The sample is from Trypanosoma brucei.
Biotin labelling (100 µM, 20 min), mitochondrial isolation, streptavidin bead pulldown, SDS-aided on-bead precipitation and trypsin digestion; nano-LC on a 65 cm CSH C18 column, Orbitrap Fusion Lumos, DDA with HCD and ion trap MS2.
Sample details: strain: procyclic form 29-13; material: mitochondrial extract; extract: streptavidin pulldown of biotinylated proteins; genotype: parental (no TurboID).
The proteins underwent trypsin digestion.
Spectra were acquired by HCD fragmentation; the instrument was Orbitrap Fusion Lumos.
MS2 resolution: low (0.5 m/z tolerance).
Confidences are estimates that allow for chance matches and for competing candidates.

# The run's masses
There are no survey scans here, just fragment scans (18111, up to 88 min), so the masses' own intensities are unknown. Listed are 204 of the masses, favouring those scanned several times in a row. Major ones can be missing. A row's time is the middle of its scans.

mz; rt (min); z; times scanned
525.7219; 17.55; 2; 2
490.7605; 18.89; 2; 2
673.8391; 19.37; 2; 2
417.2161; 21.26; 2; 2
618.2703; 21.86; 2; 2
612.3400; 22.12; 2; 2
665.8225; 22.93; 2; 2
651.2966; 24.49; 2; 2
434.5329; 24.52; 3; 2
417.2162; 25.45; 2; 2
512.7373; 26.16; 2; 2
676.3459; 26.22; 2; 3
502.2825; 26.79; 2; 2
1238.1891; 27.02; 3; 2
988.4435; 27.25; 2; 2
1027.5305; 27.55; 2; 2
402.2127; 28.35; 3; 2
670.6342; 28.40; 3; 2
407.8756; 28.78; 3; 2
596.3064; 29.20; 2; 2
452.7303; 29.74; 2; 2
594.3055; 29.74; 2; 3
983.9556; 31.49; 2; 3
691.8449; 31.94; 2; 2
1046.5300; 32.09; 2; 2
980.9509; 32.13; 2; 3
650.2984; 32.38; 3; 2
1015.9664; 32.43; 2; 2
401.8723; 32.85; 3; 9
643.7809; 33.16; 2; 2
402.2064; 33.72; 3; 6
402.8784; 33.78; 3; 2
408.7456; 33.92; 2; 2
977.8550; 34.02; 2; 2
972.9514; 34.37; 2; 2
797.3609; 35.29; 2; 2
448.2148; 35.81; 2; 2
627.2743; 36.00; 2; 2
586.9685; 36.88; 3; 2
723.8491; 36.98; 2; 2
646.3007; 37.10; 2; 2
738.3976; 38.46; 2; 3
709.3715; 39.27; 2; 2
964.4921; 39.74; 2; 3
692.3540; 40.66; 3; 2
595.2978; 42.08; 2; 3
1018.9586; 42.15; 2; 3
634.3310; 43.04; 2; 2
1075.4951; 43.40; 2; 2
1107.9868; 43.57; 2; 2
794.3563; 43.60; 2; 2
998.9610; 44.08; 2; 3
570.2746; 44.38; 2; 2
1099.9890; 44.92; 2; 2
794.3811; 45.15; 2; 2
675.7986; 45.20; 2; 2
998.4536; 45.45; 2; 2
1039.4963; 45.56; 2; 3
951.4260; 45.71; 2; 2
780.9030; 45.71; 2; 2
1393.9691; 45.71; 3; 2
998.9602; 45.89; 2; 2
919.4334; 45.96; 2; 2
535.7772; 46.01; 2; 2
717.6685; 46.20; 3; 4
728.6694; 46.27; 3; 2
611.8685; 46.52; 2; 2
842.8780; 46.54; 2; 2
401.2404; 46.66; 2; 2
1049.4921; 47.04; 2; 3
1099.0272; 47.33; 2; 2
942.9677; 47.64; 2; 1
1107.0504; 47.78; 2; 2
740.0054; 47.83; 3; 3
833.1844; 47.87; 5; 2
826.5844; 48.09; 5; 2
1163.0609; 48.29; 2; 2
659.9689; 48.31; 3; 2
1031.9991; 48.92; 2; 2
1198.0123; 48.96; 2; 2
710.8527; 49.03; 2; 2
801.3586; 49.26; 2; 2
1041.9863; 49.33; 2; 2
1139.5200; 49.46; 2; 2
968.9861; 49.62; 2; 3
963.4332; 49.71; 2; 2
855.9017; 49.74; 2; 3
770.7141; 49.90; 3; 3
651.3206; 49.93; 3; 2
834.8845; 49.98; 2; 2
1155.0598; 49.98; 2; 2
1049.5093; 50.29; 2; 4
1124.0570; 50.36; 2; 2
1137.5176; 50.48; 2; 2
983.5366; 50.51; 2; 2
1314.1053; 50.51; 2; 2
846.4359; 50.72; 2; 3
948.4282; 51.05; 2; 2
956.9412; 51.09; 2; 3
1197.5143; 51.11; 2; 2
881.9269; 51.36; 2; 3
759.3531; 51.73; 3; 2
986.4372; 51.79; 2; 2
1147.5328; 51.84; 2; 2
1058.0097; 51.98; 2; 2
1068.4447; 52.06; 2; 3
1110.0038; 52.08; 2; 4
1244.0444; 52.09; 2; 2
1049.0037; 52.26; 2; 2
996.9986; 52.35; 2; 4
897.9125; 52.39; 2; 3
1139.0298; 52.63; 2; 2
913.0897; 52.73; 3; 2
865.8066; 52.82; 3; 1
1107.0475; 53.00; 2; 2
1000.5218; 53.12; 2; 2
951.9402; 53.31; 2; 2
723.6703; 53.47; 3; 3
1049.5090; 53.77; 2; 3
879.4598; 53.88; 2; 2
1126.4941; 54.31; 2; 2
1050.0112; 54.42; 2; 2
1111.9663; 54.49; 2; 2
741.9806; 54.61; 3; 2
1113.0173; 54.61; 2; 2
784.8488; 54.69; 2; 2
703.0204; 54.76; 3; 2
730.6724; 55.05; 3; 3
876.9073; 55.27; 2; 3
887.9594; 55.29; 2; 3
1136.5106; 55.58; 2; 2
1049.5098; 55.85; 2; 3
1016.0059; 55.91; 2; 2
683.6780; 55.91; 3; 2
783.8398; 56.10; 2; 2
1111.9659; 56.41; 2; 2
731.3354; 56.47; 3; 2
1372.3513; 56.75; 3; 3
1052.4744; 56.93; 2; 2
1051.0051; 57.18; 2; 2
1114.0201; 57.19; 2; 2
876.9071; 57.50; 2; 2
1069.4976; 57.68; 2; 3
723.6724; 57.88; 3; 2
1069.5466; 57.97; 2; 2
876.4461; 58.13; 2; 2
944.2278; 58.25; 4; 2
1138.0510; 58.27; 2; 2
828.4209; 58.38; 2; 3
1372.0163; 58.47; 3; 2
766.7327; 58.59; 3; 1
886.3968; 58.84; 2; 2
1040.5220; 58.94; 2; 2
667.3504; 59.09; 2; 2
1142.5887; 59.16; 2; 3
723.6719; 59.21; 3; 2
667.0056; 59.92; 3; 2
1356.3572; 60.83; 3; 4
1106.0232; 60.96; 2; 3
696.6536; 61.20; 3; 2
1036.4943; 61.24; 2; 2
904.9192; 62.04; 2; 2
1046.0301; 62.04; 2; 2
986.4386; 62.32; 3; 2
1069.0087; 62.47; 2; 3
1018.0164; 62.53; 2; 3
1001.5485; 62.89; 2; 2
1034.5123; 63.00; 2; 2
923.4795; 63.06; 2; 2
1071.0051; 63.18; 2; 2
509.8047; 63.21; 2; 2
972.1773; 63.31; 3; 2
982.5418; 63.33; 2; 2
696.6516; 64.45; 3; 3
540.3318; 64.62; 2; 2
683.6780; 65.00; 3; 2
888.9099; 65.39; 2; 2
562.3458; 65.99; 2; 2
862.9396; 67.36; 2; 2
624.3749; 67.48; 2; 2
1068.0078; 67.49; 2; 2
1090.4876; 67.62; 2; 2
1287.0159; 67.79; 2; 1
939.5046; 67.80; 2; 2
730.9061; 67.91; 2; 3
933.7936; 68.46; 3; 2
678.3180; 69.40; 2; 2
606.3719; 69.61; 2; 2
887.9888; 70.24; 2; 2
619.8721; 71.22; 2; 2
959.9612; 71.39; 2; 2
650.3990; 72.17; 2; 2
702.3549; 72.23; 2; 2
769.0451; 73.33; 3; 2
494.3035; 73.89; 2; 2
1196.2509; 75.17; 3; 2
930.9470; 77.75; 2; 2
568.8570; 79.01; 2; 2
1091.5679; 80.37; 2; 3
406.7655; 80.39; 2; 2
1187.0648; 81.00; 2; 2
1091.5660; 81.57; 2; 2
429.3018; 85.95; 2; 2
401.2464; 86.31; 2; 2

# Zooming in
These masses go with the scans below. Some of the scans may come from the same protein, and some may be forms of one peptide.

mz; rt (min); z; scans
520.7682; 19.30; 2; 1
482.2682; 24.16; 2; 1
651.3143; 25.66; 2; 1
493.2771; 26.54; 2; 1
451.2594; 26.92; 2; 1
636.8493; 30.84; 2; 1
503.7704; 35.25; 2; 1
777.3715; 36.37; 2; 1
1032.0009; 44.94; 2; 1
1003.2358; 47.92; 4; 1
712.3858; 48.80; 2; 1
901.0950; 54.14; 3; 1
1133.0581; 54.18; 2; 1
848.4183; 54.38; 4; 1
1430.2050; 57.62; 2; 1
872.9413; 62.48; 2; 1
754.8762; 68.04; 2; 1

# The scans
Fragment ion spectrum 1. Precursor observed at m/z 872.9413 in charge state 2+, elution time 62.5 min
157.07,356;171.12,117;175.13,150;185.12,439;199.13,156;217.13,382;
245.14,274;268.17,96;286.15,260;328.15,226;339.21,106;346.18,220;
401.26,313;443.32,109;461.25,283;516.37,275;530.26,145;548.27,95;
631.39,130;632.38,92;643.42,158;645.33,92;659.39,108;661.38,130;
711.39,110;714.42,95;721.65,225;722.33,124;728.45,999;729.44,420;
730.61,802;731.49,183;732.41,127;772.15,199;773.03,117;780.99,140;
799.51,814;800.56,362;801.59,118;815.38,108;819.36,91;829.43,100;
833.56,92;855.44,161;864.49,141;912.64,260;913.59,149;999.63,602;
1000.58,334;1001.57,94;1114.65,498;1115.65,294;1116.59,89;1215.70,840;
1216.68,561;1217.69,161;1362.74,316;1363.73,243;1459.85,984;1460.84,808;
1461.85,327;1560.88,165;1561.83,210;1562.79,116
Explained peaks:
- 157.07: a2 or y1-H2O
- 175.13: y1
- 185.12: b2
- 268.17: b3-H2O
- 286.15: b3
- 401.26: y3
- 516.37: y4
- 530.26: b5
- 631.39: b6 or y5
- 711.39: y6-NH3
- 728.45: y6
- 729.44: y6 isotope
- 730.61: y13^2+
- 772.15: y14-H2O^2+
- 780.99: y14^2+
- 799.51: y7
- 800.56: y7 isotope
- 815.38: b8-H2O
- 829.43: y15^2+
- 833.56: b8
- 912.64: y8
- 913.59: y8 isotope
- 999.63: y9
- 1000.58: y9 isotope
- 1114.65: y10
- 1115.65: y10 isotope
- 1215.70: y11
- 1216.68: y11 isotope
- 1362.74: y12
- 1363.73: y12 isotope
- 1459.85: y13
- 1460.84: y13 isotope
- 1560.88: y14
Call: SPTPFTDSLAPDDLLR
Assignment confidence: 0.99
Protein: Uncharacterized protein (Tb09.160.1790, Q38FL2)

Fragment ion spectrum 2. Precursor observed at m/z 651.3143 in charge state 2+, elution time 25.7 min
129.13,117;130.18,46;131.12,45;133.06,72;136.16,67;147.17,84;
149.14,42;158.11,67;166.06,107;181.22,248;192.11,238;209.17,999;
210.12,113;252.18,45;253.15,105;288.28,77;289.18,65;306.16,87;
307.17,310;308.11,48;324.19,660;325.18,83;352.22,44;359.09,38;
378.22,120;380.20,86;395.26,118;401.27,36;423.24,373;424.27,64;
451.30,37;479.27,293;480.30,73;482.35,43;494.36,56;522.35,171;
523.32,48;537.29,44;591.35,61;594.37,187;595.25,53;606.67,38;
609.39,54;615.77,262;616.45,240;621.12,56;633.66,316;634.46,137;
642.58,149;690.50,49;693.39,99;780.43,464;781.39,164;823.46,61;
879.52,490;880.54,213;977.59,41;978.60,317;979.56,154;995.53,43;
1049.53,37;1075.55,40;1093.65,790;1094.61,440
Explained peaks:
- 129.13: y1-H2O
- 147.17: y1
- 181.22: a2
- 192.11: b2-NH3
- 209.17: b2
- 306.16: b3-H2O
- 307.17: y2
- 324.19: b3
- 378.22: y3
- 395.26: a4
- 423.24: b4
- 424.27: b4 isotope
- 479.27: y4
- 480.30: y4 isotope
- 494.36: a5
- 522.35: b5
- 523.32: b5 isotope
- 591.35: b6-H2O
- 594.37: y5
- 595.25: y5 isotope
- 609.39: b6
- 615.77: y11^2+
- 642.58: prec-H2O^2+
- 690.50: b7-H2O
- 693.39: y6
- 780.43: y7
- 781.39: y7 isotope
- 823.46: b8
- 879.52: y8
- 880.54: y8 isotope
- 977.59: b10-H2O
- 978.60: y9
- 979.56: y9 isotope
- 995.53: b10
- 1075.55: y10-H2O
- 1093.65: y10
- 1094.61: y10 isotope
Call: AHDVVSVDTAC[Carbamidomethyl]K
Assignment confidence: 0.99
Protein: Uncharacterized protein (Tb09.160.1790, Q38FL2)

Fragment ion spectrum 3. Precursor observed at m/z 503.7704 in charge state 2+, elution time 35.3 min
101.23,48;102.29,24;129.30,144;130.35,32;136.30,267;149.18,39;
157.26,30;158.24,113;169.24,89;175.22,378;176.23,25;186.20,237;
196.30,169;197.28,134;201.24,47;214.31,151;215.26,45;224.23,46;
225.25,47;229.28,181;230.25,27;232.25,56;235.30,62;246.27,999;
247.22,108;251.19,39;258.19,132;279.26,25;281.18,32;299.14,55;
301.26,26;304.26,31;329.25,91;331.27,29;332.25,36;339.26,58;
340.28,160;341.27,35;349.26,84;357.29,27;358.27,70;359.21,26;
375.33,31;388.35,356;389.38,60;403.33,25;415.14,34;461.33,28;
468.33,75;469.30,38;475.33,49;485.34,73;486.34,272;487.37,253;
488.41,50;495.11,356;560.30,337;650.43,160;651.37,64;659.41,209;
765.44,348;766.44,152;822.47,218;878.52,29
Explained peaks:
- 101.23: a1
- 136.30: imm(Y)
- 157.26: y1-H2O
- 158.24: y1-NH3
- 175.22: y1
- 214.31: a2
- 224.23: b2-H2O
- 225.25: b2-NH3
- 232.25: y2
- 329.25: a3
- 331.27: y3
- 339.26: b3-H2O
- 340.28: b3-NH3
- 357.29: b3
- 388.35: y4
- 389.38: y4 isotope
- 487.37: y5
- 488.41: y5 isotope
- 495.11: prec-H2O^2+
- 650.43: y6
- 651.37: y6 isotope
- 659.41: b6-NH3
- 765.44: y7
- 766.44: y7 isotope
- 878.52: y8
Call: QIDYVGVGR
Assignment confidence: 0.99
Protein: Uncharacterized protein (Tb09.160.1790, Q38FL2)

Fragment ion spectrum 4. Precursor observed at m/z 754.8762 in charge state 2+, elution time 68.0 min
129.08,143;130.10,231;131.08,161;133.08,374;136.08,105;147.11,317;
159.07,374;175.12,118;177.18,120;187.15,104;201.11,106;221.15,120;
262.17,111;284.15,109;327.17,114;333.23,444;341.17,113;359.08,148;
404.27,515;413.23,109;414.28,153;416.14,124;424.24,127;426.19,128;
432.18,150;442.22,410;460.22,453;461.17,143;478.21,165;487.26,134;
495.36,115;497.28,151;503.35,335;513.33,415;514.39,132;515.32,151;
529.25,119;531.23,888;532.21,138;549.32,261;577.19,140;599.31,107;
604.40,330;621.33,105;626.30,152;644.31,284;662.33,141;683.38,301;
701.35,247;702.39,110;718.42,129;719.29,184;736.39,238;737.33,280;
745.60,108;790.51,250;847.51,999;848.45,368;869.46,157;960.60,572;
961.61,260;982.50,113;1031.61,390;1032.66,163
Explained peaks:
- 133.08: y1
- 333.23: y3
- 341.17: b3-H2O
- 359.08: b3
- 414.28: y4-H2O
- 416.14: b4
- 432.18: y4
- 529.25: y5-H2O
- 644.31: b6-H2O or y6-H2O
- 662.33: y6 or b6
- 701.35: b7-H2O
- 719.29: b7
- 790.51: y7
- 847.51: y8 or b8
Call: KVMGFVGQDDVLSN
Assignment confidence: 0.99
Protein: ABC transporter, putative (Tb10.6k15.2900, Q38AJ4)

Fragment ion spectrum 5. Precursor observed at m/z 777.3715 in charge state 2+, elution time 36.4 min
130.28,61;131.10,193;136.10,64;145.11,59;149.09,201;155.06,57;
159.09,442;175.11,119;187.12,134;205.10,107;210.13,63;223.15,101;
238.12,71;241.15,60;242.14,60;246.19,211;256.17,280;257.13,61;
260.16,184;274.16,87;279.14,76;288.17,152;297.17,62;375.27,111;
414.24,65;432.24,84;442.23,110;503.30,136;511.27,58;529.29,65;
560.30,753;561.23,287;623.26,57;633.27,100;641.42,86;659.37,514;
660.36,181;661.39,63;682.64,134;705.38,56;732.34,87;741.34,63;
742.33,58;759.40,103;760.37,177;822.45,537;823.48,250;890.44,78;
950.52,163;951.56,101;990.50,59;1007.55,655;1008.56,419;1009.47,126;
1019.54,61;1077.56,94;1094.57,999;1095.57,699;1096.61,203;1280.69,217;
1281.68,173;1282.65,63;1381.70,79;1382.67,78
Explained peaks: no ion series assigned
Call: none found

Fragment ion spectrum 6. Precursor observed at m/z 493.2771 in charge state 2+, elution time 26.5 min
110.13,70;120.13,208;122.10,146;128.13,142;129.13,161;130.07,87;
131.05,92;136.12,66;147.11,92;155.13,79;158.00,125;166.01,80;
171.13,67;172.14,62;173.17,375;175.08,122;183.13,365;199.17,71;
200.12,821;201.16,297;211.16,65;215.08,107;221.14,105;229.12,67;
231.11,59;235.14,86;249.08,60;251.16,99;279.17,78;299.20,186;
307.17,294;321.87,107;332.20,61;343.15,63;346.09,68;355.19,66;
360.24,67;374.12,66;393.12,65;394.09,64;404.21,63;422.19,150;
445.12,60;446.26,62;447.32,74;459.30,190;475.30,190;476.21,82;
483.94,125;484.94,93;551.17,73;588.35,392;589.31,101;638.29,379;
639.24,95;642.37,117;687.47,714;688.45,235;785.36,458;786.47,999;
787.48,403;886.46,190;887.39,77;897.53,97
Explained peaks:
- 175.08: y1
- 183.13: b2-NH3
- 200.12: b2
- 229.12: y2-NH3
- 299.20: b3
- 343.15: y3-NH3
- 360.24: y3
- 459.30: y4
- 588.35: y5
- 589.31: y5 isotope
- 687.47: y6
- 688.45: y6 isotope
- 786.47: y7
- 787.48: y7 isotope
- 897.53: y8-NH3
Call: AQVVEVNAR
Assignment confidence: 0.99
Protein: Uncharacterized protein (Tb11.01.1960, Q383Q9)

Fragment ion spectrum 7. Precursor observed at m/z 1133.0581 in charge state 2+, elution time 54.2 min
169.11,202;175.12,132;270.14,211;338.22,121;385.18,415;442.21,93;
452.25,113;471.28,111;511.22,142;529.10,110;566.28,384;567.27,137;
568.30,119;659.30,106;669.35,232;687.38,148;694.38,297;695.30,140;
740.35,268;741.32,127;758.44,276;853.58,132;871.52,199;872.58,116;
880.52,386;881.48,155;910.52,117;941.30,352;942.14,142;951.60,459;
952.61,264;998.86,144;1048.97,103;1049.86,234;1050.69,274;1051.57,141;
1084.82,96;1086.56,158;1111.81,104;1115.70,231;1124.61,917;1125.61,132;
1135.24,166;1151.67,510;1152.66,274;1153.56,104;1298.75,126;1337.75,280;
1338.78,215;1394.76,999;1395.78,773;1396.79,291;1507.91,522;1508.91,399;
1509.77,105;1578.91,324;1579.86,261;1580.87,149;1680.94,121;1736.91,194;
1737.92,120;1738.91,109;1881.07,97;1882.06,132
Explained peaks:
- 169.11: b2
- 175.12: y1
- 270.14: b3
- 338.22: y2
- 385.18: b4
- 442.21: b5
- 452.25: y3
- 511.22: b6-H2O
- 566.28: y4
- 567.27: y4 isotope
- 659.30: a8
- 669.35: b8-H2O
- 687.38: b8
- 694.38: y5
- 695.30: y5 isotope
- 740.35: b9-H2O
- 741.32: b9-H2O isotope
- 758.44: b9
- 853.58: b10-H2O
- 871.52: b10
- 872.58: b10 isotope
- 880.52: y6
- 881.48: y6 isotope
- 910.52: b11-H2O
- 941.30: y17^2+
- 951.60: y7
- 952.61: y7 isotope
- 998.86: y18^2+
- 1050.69: y8
- 1051.57: y8 isotope
- 1084.82: y20^2+
- 1086.56: a12
- 1151.67: y9
- 1152.66: y9 isotope
- 1337.75: y10
- 1338.78: y10 isotope
- 1394.76: y11
- 1395.78: y11 isotope
- 1507.91: y12
- 1508.91: y12 isotope
- 1578.91: y13
- 1579.86: y13 isotope
- 1736.91: y15
- 1737.92: y15 isotope
- 1881.07: y17
- 1882.06: y17 isotope
Call: PATDGSGTALGWTVAWKNNYR
Assignment confidence: 0.99
Protein: Streptavidin (P22629, Streptomyces avidinii), a common contaminant

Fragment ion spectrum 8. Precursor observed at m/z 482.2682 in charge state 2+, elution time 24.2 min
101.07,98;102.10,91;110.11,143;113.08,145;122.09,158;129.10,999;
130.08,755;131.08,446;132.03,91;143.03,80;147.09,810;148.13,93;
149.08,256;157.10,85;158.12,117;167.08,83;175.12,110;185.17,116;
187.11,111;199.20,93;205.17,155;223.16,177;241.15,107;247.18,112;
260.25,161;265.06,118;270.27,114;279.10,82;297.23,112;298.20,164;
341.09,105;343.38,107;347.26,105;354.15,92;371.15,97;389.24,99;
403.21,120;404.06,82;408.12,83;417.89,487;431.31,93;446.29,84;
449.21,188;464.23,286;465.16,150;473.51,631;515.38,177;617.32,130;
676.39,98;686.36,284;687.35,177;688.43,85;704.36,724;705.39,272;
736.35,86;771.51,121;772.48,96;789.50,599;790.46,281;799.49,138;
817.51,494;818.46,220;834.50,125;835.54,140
Explained peaks:
- 129.10: y1-H2O
- 147.09: y1
- 260.25: y2
- 265.06: a2
- 347.26: y3
- 417.89: y7^2+
- 431.31: b3-H2O
- 449.21: b3
- 473.51: prec-H2O^2+
- 515.38: y5
- 617.32: b5
- 686.36: b6-H2O
- 704.36: b6
- 705.39: b6 isotope
- 799.49: b7-H2O
- 817.51: b7
- 818.46: b7 isotope
- 834.50: y7
Call: EYRPASLK
Assignment confidence: 0.99
Protein: Hypoxanthine-guanine phosphoribosyltransferase, putative (Tb10.70.6660, Q38CA1)

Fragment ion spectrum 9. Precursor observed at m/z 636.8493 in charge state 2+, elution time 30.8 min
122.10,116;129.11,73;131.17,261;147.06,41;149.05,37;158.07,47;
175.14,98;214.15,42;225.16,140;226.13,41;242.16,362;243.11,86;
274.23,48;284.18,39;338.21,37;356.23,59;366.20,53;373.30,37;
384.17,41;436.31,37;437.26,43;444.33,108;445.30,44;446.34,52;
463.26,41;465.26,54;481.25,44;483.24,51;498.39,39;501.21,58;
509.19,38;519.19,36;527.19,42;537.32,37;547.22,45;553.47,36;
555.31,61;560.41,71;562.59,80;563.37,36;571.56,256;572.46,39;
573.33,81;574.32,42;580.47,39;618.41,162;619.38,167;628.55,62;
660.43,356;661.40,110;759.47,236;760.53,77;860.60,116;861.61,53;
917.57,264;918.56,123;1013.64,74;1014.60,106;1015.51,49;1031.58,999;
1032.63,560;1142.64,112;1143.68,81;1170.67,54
Explained peaks:
- 158.07: y1-NH3
- 175.14: y1
- 214.15: a2
- 225.16: b2-NH3
- 242.16: b2
- 274.23: y2
- 338.21: b3-H2O
- 373.30: y3
- 444.33: y4
- 445.30: y4 isotope
- 555.31: y5-H2O
- 571.56: y11-H2O^2+
- 573.33: y5
- 580.47: y11^2+
- 660.43: y6
- 661.40: y6 isotope
- 759.47: y7
- 760.53: y7 isotope
- 860.60: y8
- 861.61: y8 isotope
- 917.57: y9
- 918.56: y9 isotope
- 1013.64: y10-H2O
- 1014.60: y10-NH3
- 1015.51: y10-NH3 isotope
- 1031.58: y10
- 1032.63: y10 isotope
- 1142.64: y11-NH3
- 1143.68: y11-NH3 isotope
Call: IQNGTVSEAVVR
Assignment confidence: 0.99
Protein: Fructose-bisphosphate aldolase, glycosomal (ALD, P07752)

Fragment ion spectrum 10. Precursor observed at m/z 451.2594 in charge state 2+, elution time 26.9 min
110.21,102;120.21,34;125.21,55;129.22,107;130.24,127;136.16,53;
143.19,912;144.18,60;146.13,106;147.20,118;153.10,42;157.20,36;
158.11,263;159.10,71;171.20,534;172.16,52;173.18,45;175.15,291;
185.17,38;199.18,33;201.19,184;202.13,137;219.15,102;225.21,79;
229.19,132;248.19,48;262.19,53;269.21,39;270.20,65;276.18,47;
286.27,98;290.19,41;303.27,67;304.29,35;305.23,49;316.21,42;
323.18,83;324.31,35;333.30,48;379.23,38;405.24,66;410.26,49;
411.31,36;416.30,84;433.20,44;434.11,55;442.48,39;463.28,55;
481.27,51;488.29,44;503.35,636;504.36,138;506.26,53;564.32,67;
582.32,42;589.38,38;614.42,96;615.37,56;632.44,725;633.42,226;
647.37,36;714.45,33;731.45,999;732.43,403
Explained peaks:
- 143.19: a2
- 153.10: b2-H2O
- 157.20: y1-H2O
- 158.11: y1-NH3
- 171.20: b2
- 175.15: y1
- 270.20: b3
- 503.35: y4
- 504.36: y4 isotope
- 614.42: b6
- 632.44: y5
- 633.42: y5 isotope
- 714.45: y6-NH3
- 731.45: y6
- 732.43: y6 isotope
Call: IGVENTLR
Assignment confidence: 0.98
Protein: Uncharacterized protein (Tb07.22O10.380, Q57XN5)

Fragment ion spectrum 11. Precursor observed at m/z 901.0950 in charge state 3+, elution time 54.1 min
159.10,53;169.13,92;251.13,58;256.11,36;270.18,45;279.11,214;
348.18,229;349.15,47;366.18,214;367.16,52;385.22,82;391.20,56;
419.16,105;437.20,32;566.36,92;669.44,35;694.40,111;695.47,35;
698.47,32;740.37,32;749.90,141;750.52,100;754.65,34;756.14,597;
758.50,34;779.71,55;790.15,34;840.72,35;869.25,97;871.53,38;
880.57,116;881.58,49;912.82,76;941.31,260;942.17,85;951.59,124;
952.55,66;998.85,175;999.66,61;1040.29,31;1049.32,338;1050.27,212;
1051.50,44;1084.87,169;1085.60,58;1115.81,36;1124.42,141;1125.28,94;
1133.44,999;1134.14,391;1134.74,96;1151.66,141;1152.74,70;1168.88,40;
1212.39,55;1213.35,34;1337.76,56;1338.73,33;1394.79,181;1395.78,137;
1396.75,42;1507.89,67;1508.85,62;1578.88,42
Compared with scan 7, this peptide measures about 436.16 Da heavier. The peaks in common include that scan's y9, y10, y11, y12, y13, y17^2+, y18^2+ and y20^2+.
Explained peaks:
- 159.10: imm(W)
- 251.13: a2
- 279.11: b2
- 348.18: b3-H2O
- 366.18: b3
- 367.16: b3 isotope
- 419.16: b4-H2O
- 437.20: b4
- 566.36: y4
- 669.44: y10^2+
- 694.40: y5
- 695.47: y5 isotope
- 754.65: y12^2+
- 756.14: y21^3+
- 790.15: y13^2+
- 840.72: y14^2+
- 869.25: y15^2+
- 880.57: y6
- 881.58: y6 isotope
- 912.82: y16^2+
- 941.31: y17^2+
- 951.59: y7
- 952.55: y7 isotope
- 998.85: y18^2+
- 1049.32: y19^2+
- 1084.87: y20^2+
- 1133.44: y21^2+
- 1151.66: y9
- 1152.74: y9 isotope
- 1168.88: y22^2+
- 1212.39: y23^2+
- 1337.76: y10
- 1338.73: y10 isotope
- 1394.79: y11
- 1395.78: y11 isotope
- 1507.89: y12
- 1508.85: y12 isotope
- 1578.88: y13
Call: YDSAPATDGSGTALGWTVAWKNNYR
Assignment confidence: 0.99
Protein: Streptavidin (P22629, Streptomyces avidinii), a common contaminant

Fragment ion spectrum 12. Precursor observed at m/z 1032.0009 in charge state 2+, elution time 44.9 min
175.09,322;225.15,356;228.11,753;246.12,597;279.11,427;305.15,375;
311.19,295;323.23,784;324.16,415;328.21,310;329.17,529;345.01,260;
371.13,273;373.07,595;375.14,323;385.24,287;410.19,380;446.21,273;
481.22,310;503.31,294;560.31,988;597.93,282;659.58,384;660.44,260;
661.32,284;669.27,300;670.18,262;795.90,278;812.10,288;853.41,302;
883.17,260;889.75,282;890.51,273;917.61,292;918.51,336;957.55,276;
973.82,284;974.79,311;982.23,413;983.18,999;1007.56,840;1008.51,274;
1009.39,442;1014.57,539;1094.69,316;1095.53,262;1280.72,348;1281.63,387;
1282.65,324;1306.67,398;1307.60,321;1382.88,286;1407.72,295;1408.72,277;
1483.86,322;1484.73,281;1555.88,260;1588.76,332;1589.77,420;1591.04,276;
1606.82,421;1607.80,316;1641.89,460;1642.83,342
Explained peaks: no ion series assigned
Call: unassigned

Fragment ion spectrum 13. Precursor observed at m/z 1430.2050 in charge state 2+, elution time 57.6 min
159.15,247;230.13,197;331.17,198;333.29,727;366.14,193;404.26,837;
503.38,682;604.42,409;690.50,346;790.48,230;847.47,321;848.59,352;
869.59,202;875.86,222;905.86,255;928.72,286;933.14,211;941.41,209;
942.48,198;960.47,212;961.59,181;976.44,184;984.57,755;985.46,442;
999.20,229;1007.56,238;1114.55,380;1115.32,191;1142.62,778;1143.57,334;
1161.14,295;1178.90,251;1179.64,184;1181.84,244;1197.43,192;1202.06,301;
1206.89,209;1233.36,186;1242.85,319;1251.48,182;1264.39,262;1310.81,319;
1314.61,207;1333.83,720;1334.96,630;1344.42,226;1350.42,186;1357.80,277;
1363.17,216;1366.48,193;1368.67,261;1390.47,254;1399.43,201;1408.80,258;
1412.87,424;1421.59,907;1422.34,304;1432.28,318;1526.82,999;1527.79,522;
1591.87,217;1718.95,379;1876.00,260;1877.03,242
Explained peaks: no ion series assigned
Call: unidentified

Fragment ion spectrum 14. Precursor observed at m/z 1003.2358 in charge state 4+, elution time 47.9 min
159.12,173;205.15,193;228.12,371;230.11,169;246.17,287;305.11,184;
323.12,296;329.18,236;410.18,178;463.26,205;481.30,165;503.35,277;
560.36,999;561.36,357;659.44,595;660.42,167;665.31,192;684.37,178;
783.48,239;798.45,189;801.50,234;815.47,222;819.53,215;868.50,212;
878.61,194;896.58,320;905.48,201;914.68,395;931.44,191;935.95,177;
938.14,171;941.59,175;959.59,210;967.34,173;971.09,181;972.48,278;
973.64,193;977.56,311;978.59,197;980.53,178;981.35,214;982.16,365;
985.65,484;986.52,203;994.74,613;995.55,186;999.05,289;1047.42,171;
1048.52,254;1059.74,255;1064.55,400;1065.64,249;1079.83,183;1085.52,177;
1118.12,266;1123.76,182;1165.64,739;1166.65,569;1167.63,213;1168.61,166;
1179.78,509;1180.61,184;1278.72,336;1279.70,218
Explained peaks:
- 159.12: imm(W)
- 305.11: b3-H2O
- 323.12: b3
- 410.18: b4
- 463.26: b5-H2O
- 481.30: b5
- 665.31: b7-H2O
- 801.50: y7-H2O or b23^3+
- 819.53: y7
- 977.56: y9
- 978.59: y9 isotope
- 999.05: prec-H2O^4+
- 1064.55: y10
- 1065.64: y10 isotope
- 1165.64: y11
- 1166.65: y11 isotope
- 1278.72: y12
- 1279.70: y12 isotope
Call: NAHSATTWSGQYVGGAEARINTQW[Dioxidation]LLTSGTTEANAWK
Assignment confidence: 0.25
Also possible: NAHSATTW[Dioxidation]SGQYVGGAEARINTQWLLTSGTTEANAWK, probability 0.10
Protein: Streptavidin (P22629, Streptomyces avidinii), a common contaminant, if the peptide is right

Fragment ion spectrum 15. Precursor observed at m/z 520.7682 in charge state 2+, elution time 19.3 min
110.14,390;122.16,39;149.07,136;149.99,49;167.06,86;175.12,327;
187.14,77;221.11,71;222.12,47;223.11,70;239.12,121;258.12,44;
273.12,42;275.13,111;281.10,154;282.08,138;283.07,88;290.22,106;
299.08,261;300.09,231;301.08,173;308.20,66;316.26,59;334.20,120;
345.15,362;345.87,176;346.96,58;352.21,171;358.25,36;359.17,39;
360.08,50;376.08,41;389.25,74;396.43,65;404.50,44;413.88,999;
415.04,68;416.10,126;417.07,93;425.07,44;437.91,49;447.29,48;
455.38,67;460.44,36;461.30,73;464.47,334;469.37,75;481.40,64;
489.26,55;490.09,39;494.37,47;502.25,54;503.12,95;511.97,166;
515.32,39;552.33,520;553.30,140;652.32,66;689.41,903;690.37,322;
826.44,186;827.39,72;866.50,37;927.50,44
Explained peaks:
- 110.14: imm(H)
- 175.12: y1
- 187.14: a2
- 273.12: y2-NH3
- 290.22: y2
- 334.20: b3-H2O
- 345.15: y5^2+
- 352.21: b3
- 389.25: y3
- 413.88: y6^2+
- 461.30: a4
- 464.47: y7^2+
- 489.26: b4
- 511.97: prec-H2O^2+
- 552.33: y4
- 553.30: y4 isotope
- 652.32: b5
- 689.41: y5
- 690.37: y5 isotope
- 826.44: y6
- 827.39: y6 isotope
- 866.50: b7
- 927.50: y7
Call: LTHHYVDR
Assignment confidence: 0.99
Protein: Uncharacterized protein (Tb09.160.1790, Q38FL2)

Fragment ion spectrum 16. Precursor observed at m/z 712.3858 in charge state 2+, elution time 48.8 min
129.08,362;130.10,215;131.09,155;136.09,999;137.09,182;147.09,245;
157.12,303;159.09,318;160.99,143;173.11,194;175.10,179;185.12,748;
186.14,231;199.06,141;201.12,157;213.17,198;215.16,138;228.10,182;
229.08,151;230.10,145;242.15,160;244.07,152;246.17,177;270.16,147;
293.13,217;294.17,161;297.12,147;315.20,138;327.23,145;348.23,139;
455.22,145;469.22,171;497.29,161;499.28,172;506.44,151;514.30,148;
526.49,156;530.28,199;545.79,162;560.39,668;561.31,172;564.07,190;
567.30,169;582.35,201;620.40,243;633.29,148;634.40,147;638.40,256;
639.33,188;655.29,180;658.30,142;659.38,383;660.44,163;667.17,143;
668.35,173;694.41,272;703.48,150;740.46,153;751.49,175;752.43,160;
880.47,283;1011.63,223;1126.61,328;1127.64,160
Explained peaks:
- 129.08: y1-H2O
- 136.09: imm(Y)
- 147.09: y1
- 157.12: a2
- 185.12: b2
- 270.16: a3
- 506.44: y8^2+
- 567.30: y4
- 620.40: y5-H2O or y10^2+
- 638.40: y5
- 655.29: b6-H2O
- 703.48: prec-H2O^2+
- 751.49: y6
- 880.47: y7
- 1011.63: y8
- 1126.61: y9
- 1127.64: y9 isotope
Call: LALDMEIATYRK
Assignment confidence: 0.99

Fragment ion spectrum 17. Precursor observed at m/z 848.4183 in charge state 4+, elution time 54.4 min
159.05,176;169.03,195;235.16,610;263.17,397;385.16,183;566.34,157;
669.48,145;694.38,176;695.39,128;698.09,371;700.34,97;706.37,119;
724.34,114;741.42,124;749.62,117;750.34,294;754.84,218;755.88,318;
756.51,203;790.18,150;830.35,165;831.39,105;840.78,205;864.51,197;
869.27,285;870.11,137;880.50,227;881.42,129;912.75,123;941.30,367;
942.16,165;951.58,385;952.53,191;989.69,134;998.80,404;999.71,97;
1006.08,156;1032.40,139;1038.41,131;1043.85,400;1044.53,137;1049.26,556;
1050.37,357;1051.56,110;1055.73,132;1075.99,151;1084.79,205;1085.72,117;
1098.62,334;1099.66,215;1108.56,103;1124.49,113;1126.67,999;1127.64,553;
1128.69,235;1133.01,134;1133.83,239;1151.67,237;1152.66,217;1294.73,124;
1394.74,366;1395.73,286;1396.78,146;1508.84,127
Against scan 11, this peptide measures about 689.38 Da heavier. The peaks in common include scan 11's y13^2+, y15^2+, y16^2+, y17^2+, y18^2+, y19^2+, y20^2+ and y21^2+. Shifted by that mass: scan 11's b4 to 1126.67 (b10 here).
Explained peaks:
- 159.05: imm(W)
- 235.16: a2
- 263.17: b2
- 566.34: y4
- 669.48: y10^2+
- 694.38: y5
- 698.09: y11^2+
- 755.88: b14^2+ or y21^3+
- 790.18: y13^2+
- 869.27: y15^2+
- 880.50: y6
- 881.42: y6 isotope
- 912.75: y16^2+
- 941.30: y17^2+
- 951.58: y7
- 952.53: y7 isotope
- 989.69: y18-H2O^2+
- 998.80: y18^2+
- 1006.08: y28^3+
- 1043.85: y29^3+
- 1049.26: y19^2+
- 1084.79: y20^2+
- 1098.62: a10
- 1108.56: b10-H2O
- 1126.67: b10
- 1127.64: b10 isotope
- 1133.01: y21^2+
- 1151.67: y9
- 1152.66: y9 isotope
- 1294.73: b12
- 1394.74: y11
Call: YVLTGRYDSAPATDGSGTALGWTVAWKNNYR
Assignment confidence: 0.99
Protein: Streptavidin (P22629, Streptomyces avidinii), a common contaminant

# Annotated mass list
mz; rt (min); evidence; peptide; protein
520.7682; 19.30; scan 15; LTHHYVDR; Uncharacterized protein (Q38FL2)
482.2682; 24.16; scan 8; EYRPASLK; Hypoxanthine-guanine phosphoribosyltransferase, putative (Q38CA1)
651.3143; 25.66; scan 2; AHDVVSVDTAC[Carbamidomethyl]K; Uncharacterized protein (Q38FL2)
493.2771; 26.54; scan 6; AQVVEVNAR; Uncharacterized protein (Q383Q9)
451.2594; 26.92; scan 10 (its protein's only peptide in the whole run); IGVENTLR; Tb07.22O10.380 (rests on one peptide)
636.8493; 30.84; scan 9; IQNGTVSEAVVR; ALD
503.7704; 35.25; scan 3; QIDYVGVGR; Uncharacterized protein (Q38FL2)
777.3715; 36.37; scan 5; unknown; -
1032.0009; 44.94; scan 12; unknown; -
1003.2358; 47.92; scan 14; NAHSATTWSGQYVGGAEARINTQW[Dioxidation]LLTSGTTEANAWK (only a guess); Streptavidin (P22629) of Streptomyces avidinii, a contaminant, if the peptide is right
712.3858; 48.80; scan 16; LALDMEIATYRK; -
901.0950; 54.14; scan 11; YDSAPATDGSGTALGWTVAWKNNYR; Streptavidin (P22629) of Streptomyces avidinii, a contaminant
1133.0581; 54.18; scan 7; PATDGSGTALGWTVAWKNNYR; Streptavidin (P22629) of Streptomyces avidinii, a contaminant
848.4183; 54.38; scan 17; YVLTGRYDSAPATDGSGTALGWTVAWKNNYR; Streptavidin (P22629) of Streptomyces avidinii, a contaminant
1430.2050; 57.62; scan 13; unknown; -
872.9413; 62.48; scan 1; SPTPFTDSLAPDDLLR; Uncharacterized protein (Q38FL2)
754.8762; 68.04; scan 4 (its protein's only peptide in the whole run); KVMGFVGQDDVLSN; ABC transporter, putative (Q38AJ4) (rests on one peptide)

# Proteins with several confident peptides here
- Scans 1, 2, 3 and 15: 4 peptides of Uncharacterized protein (Tb09.160.1790, Q38FL2). These scans cover residues 160-168, 180-191, 356-371 and 440-447 of its 566 residues.
- Scans 7, 11 and 17: 3 peptides of Streptavidin (P22629, Streptomyces avidinii), a common contaminant. These scans cover residues 78-108 of its 183 residues. Scan 14 may belong here too.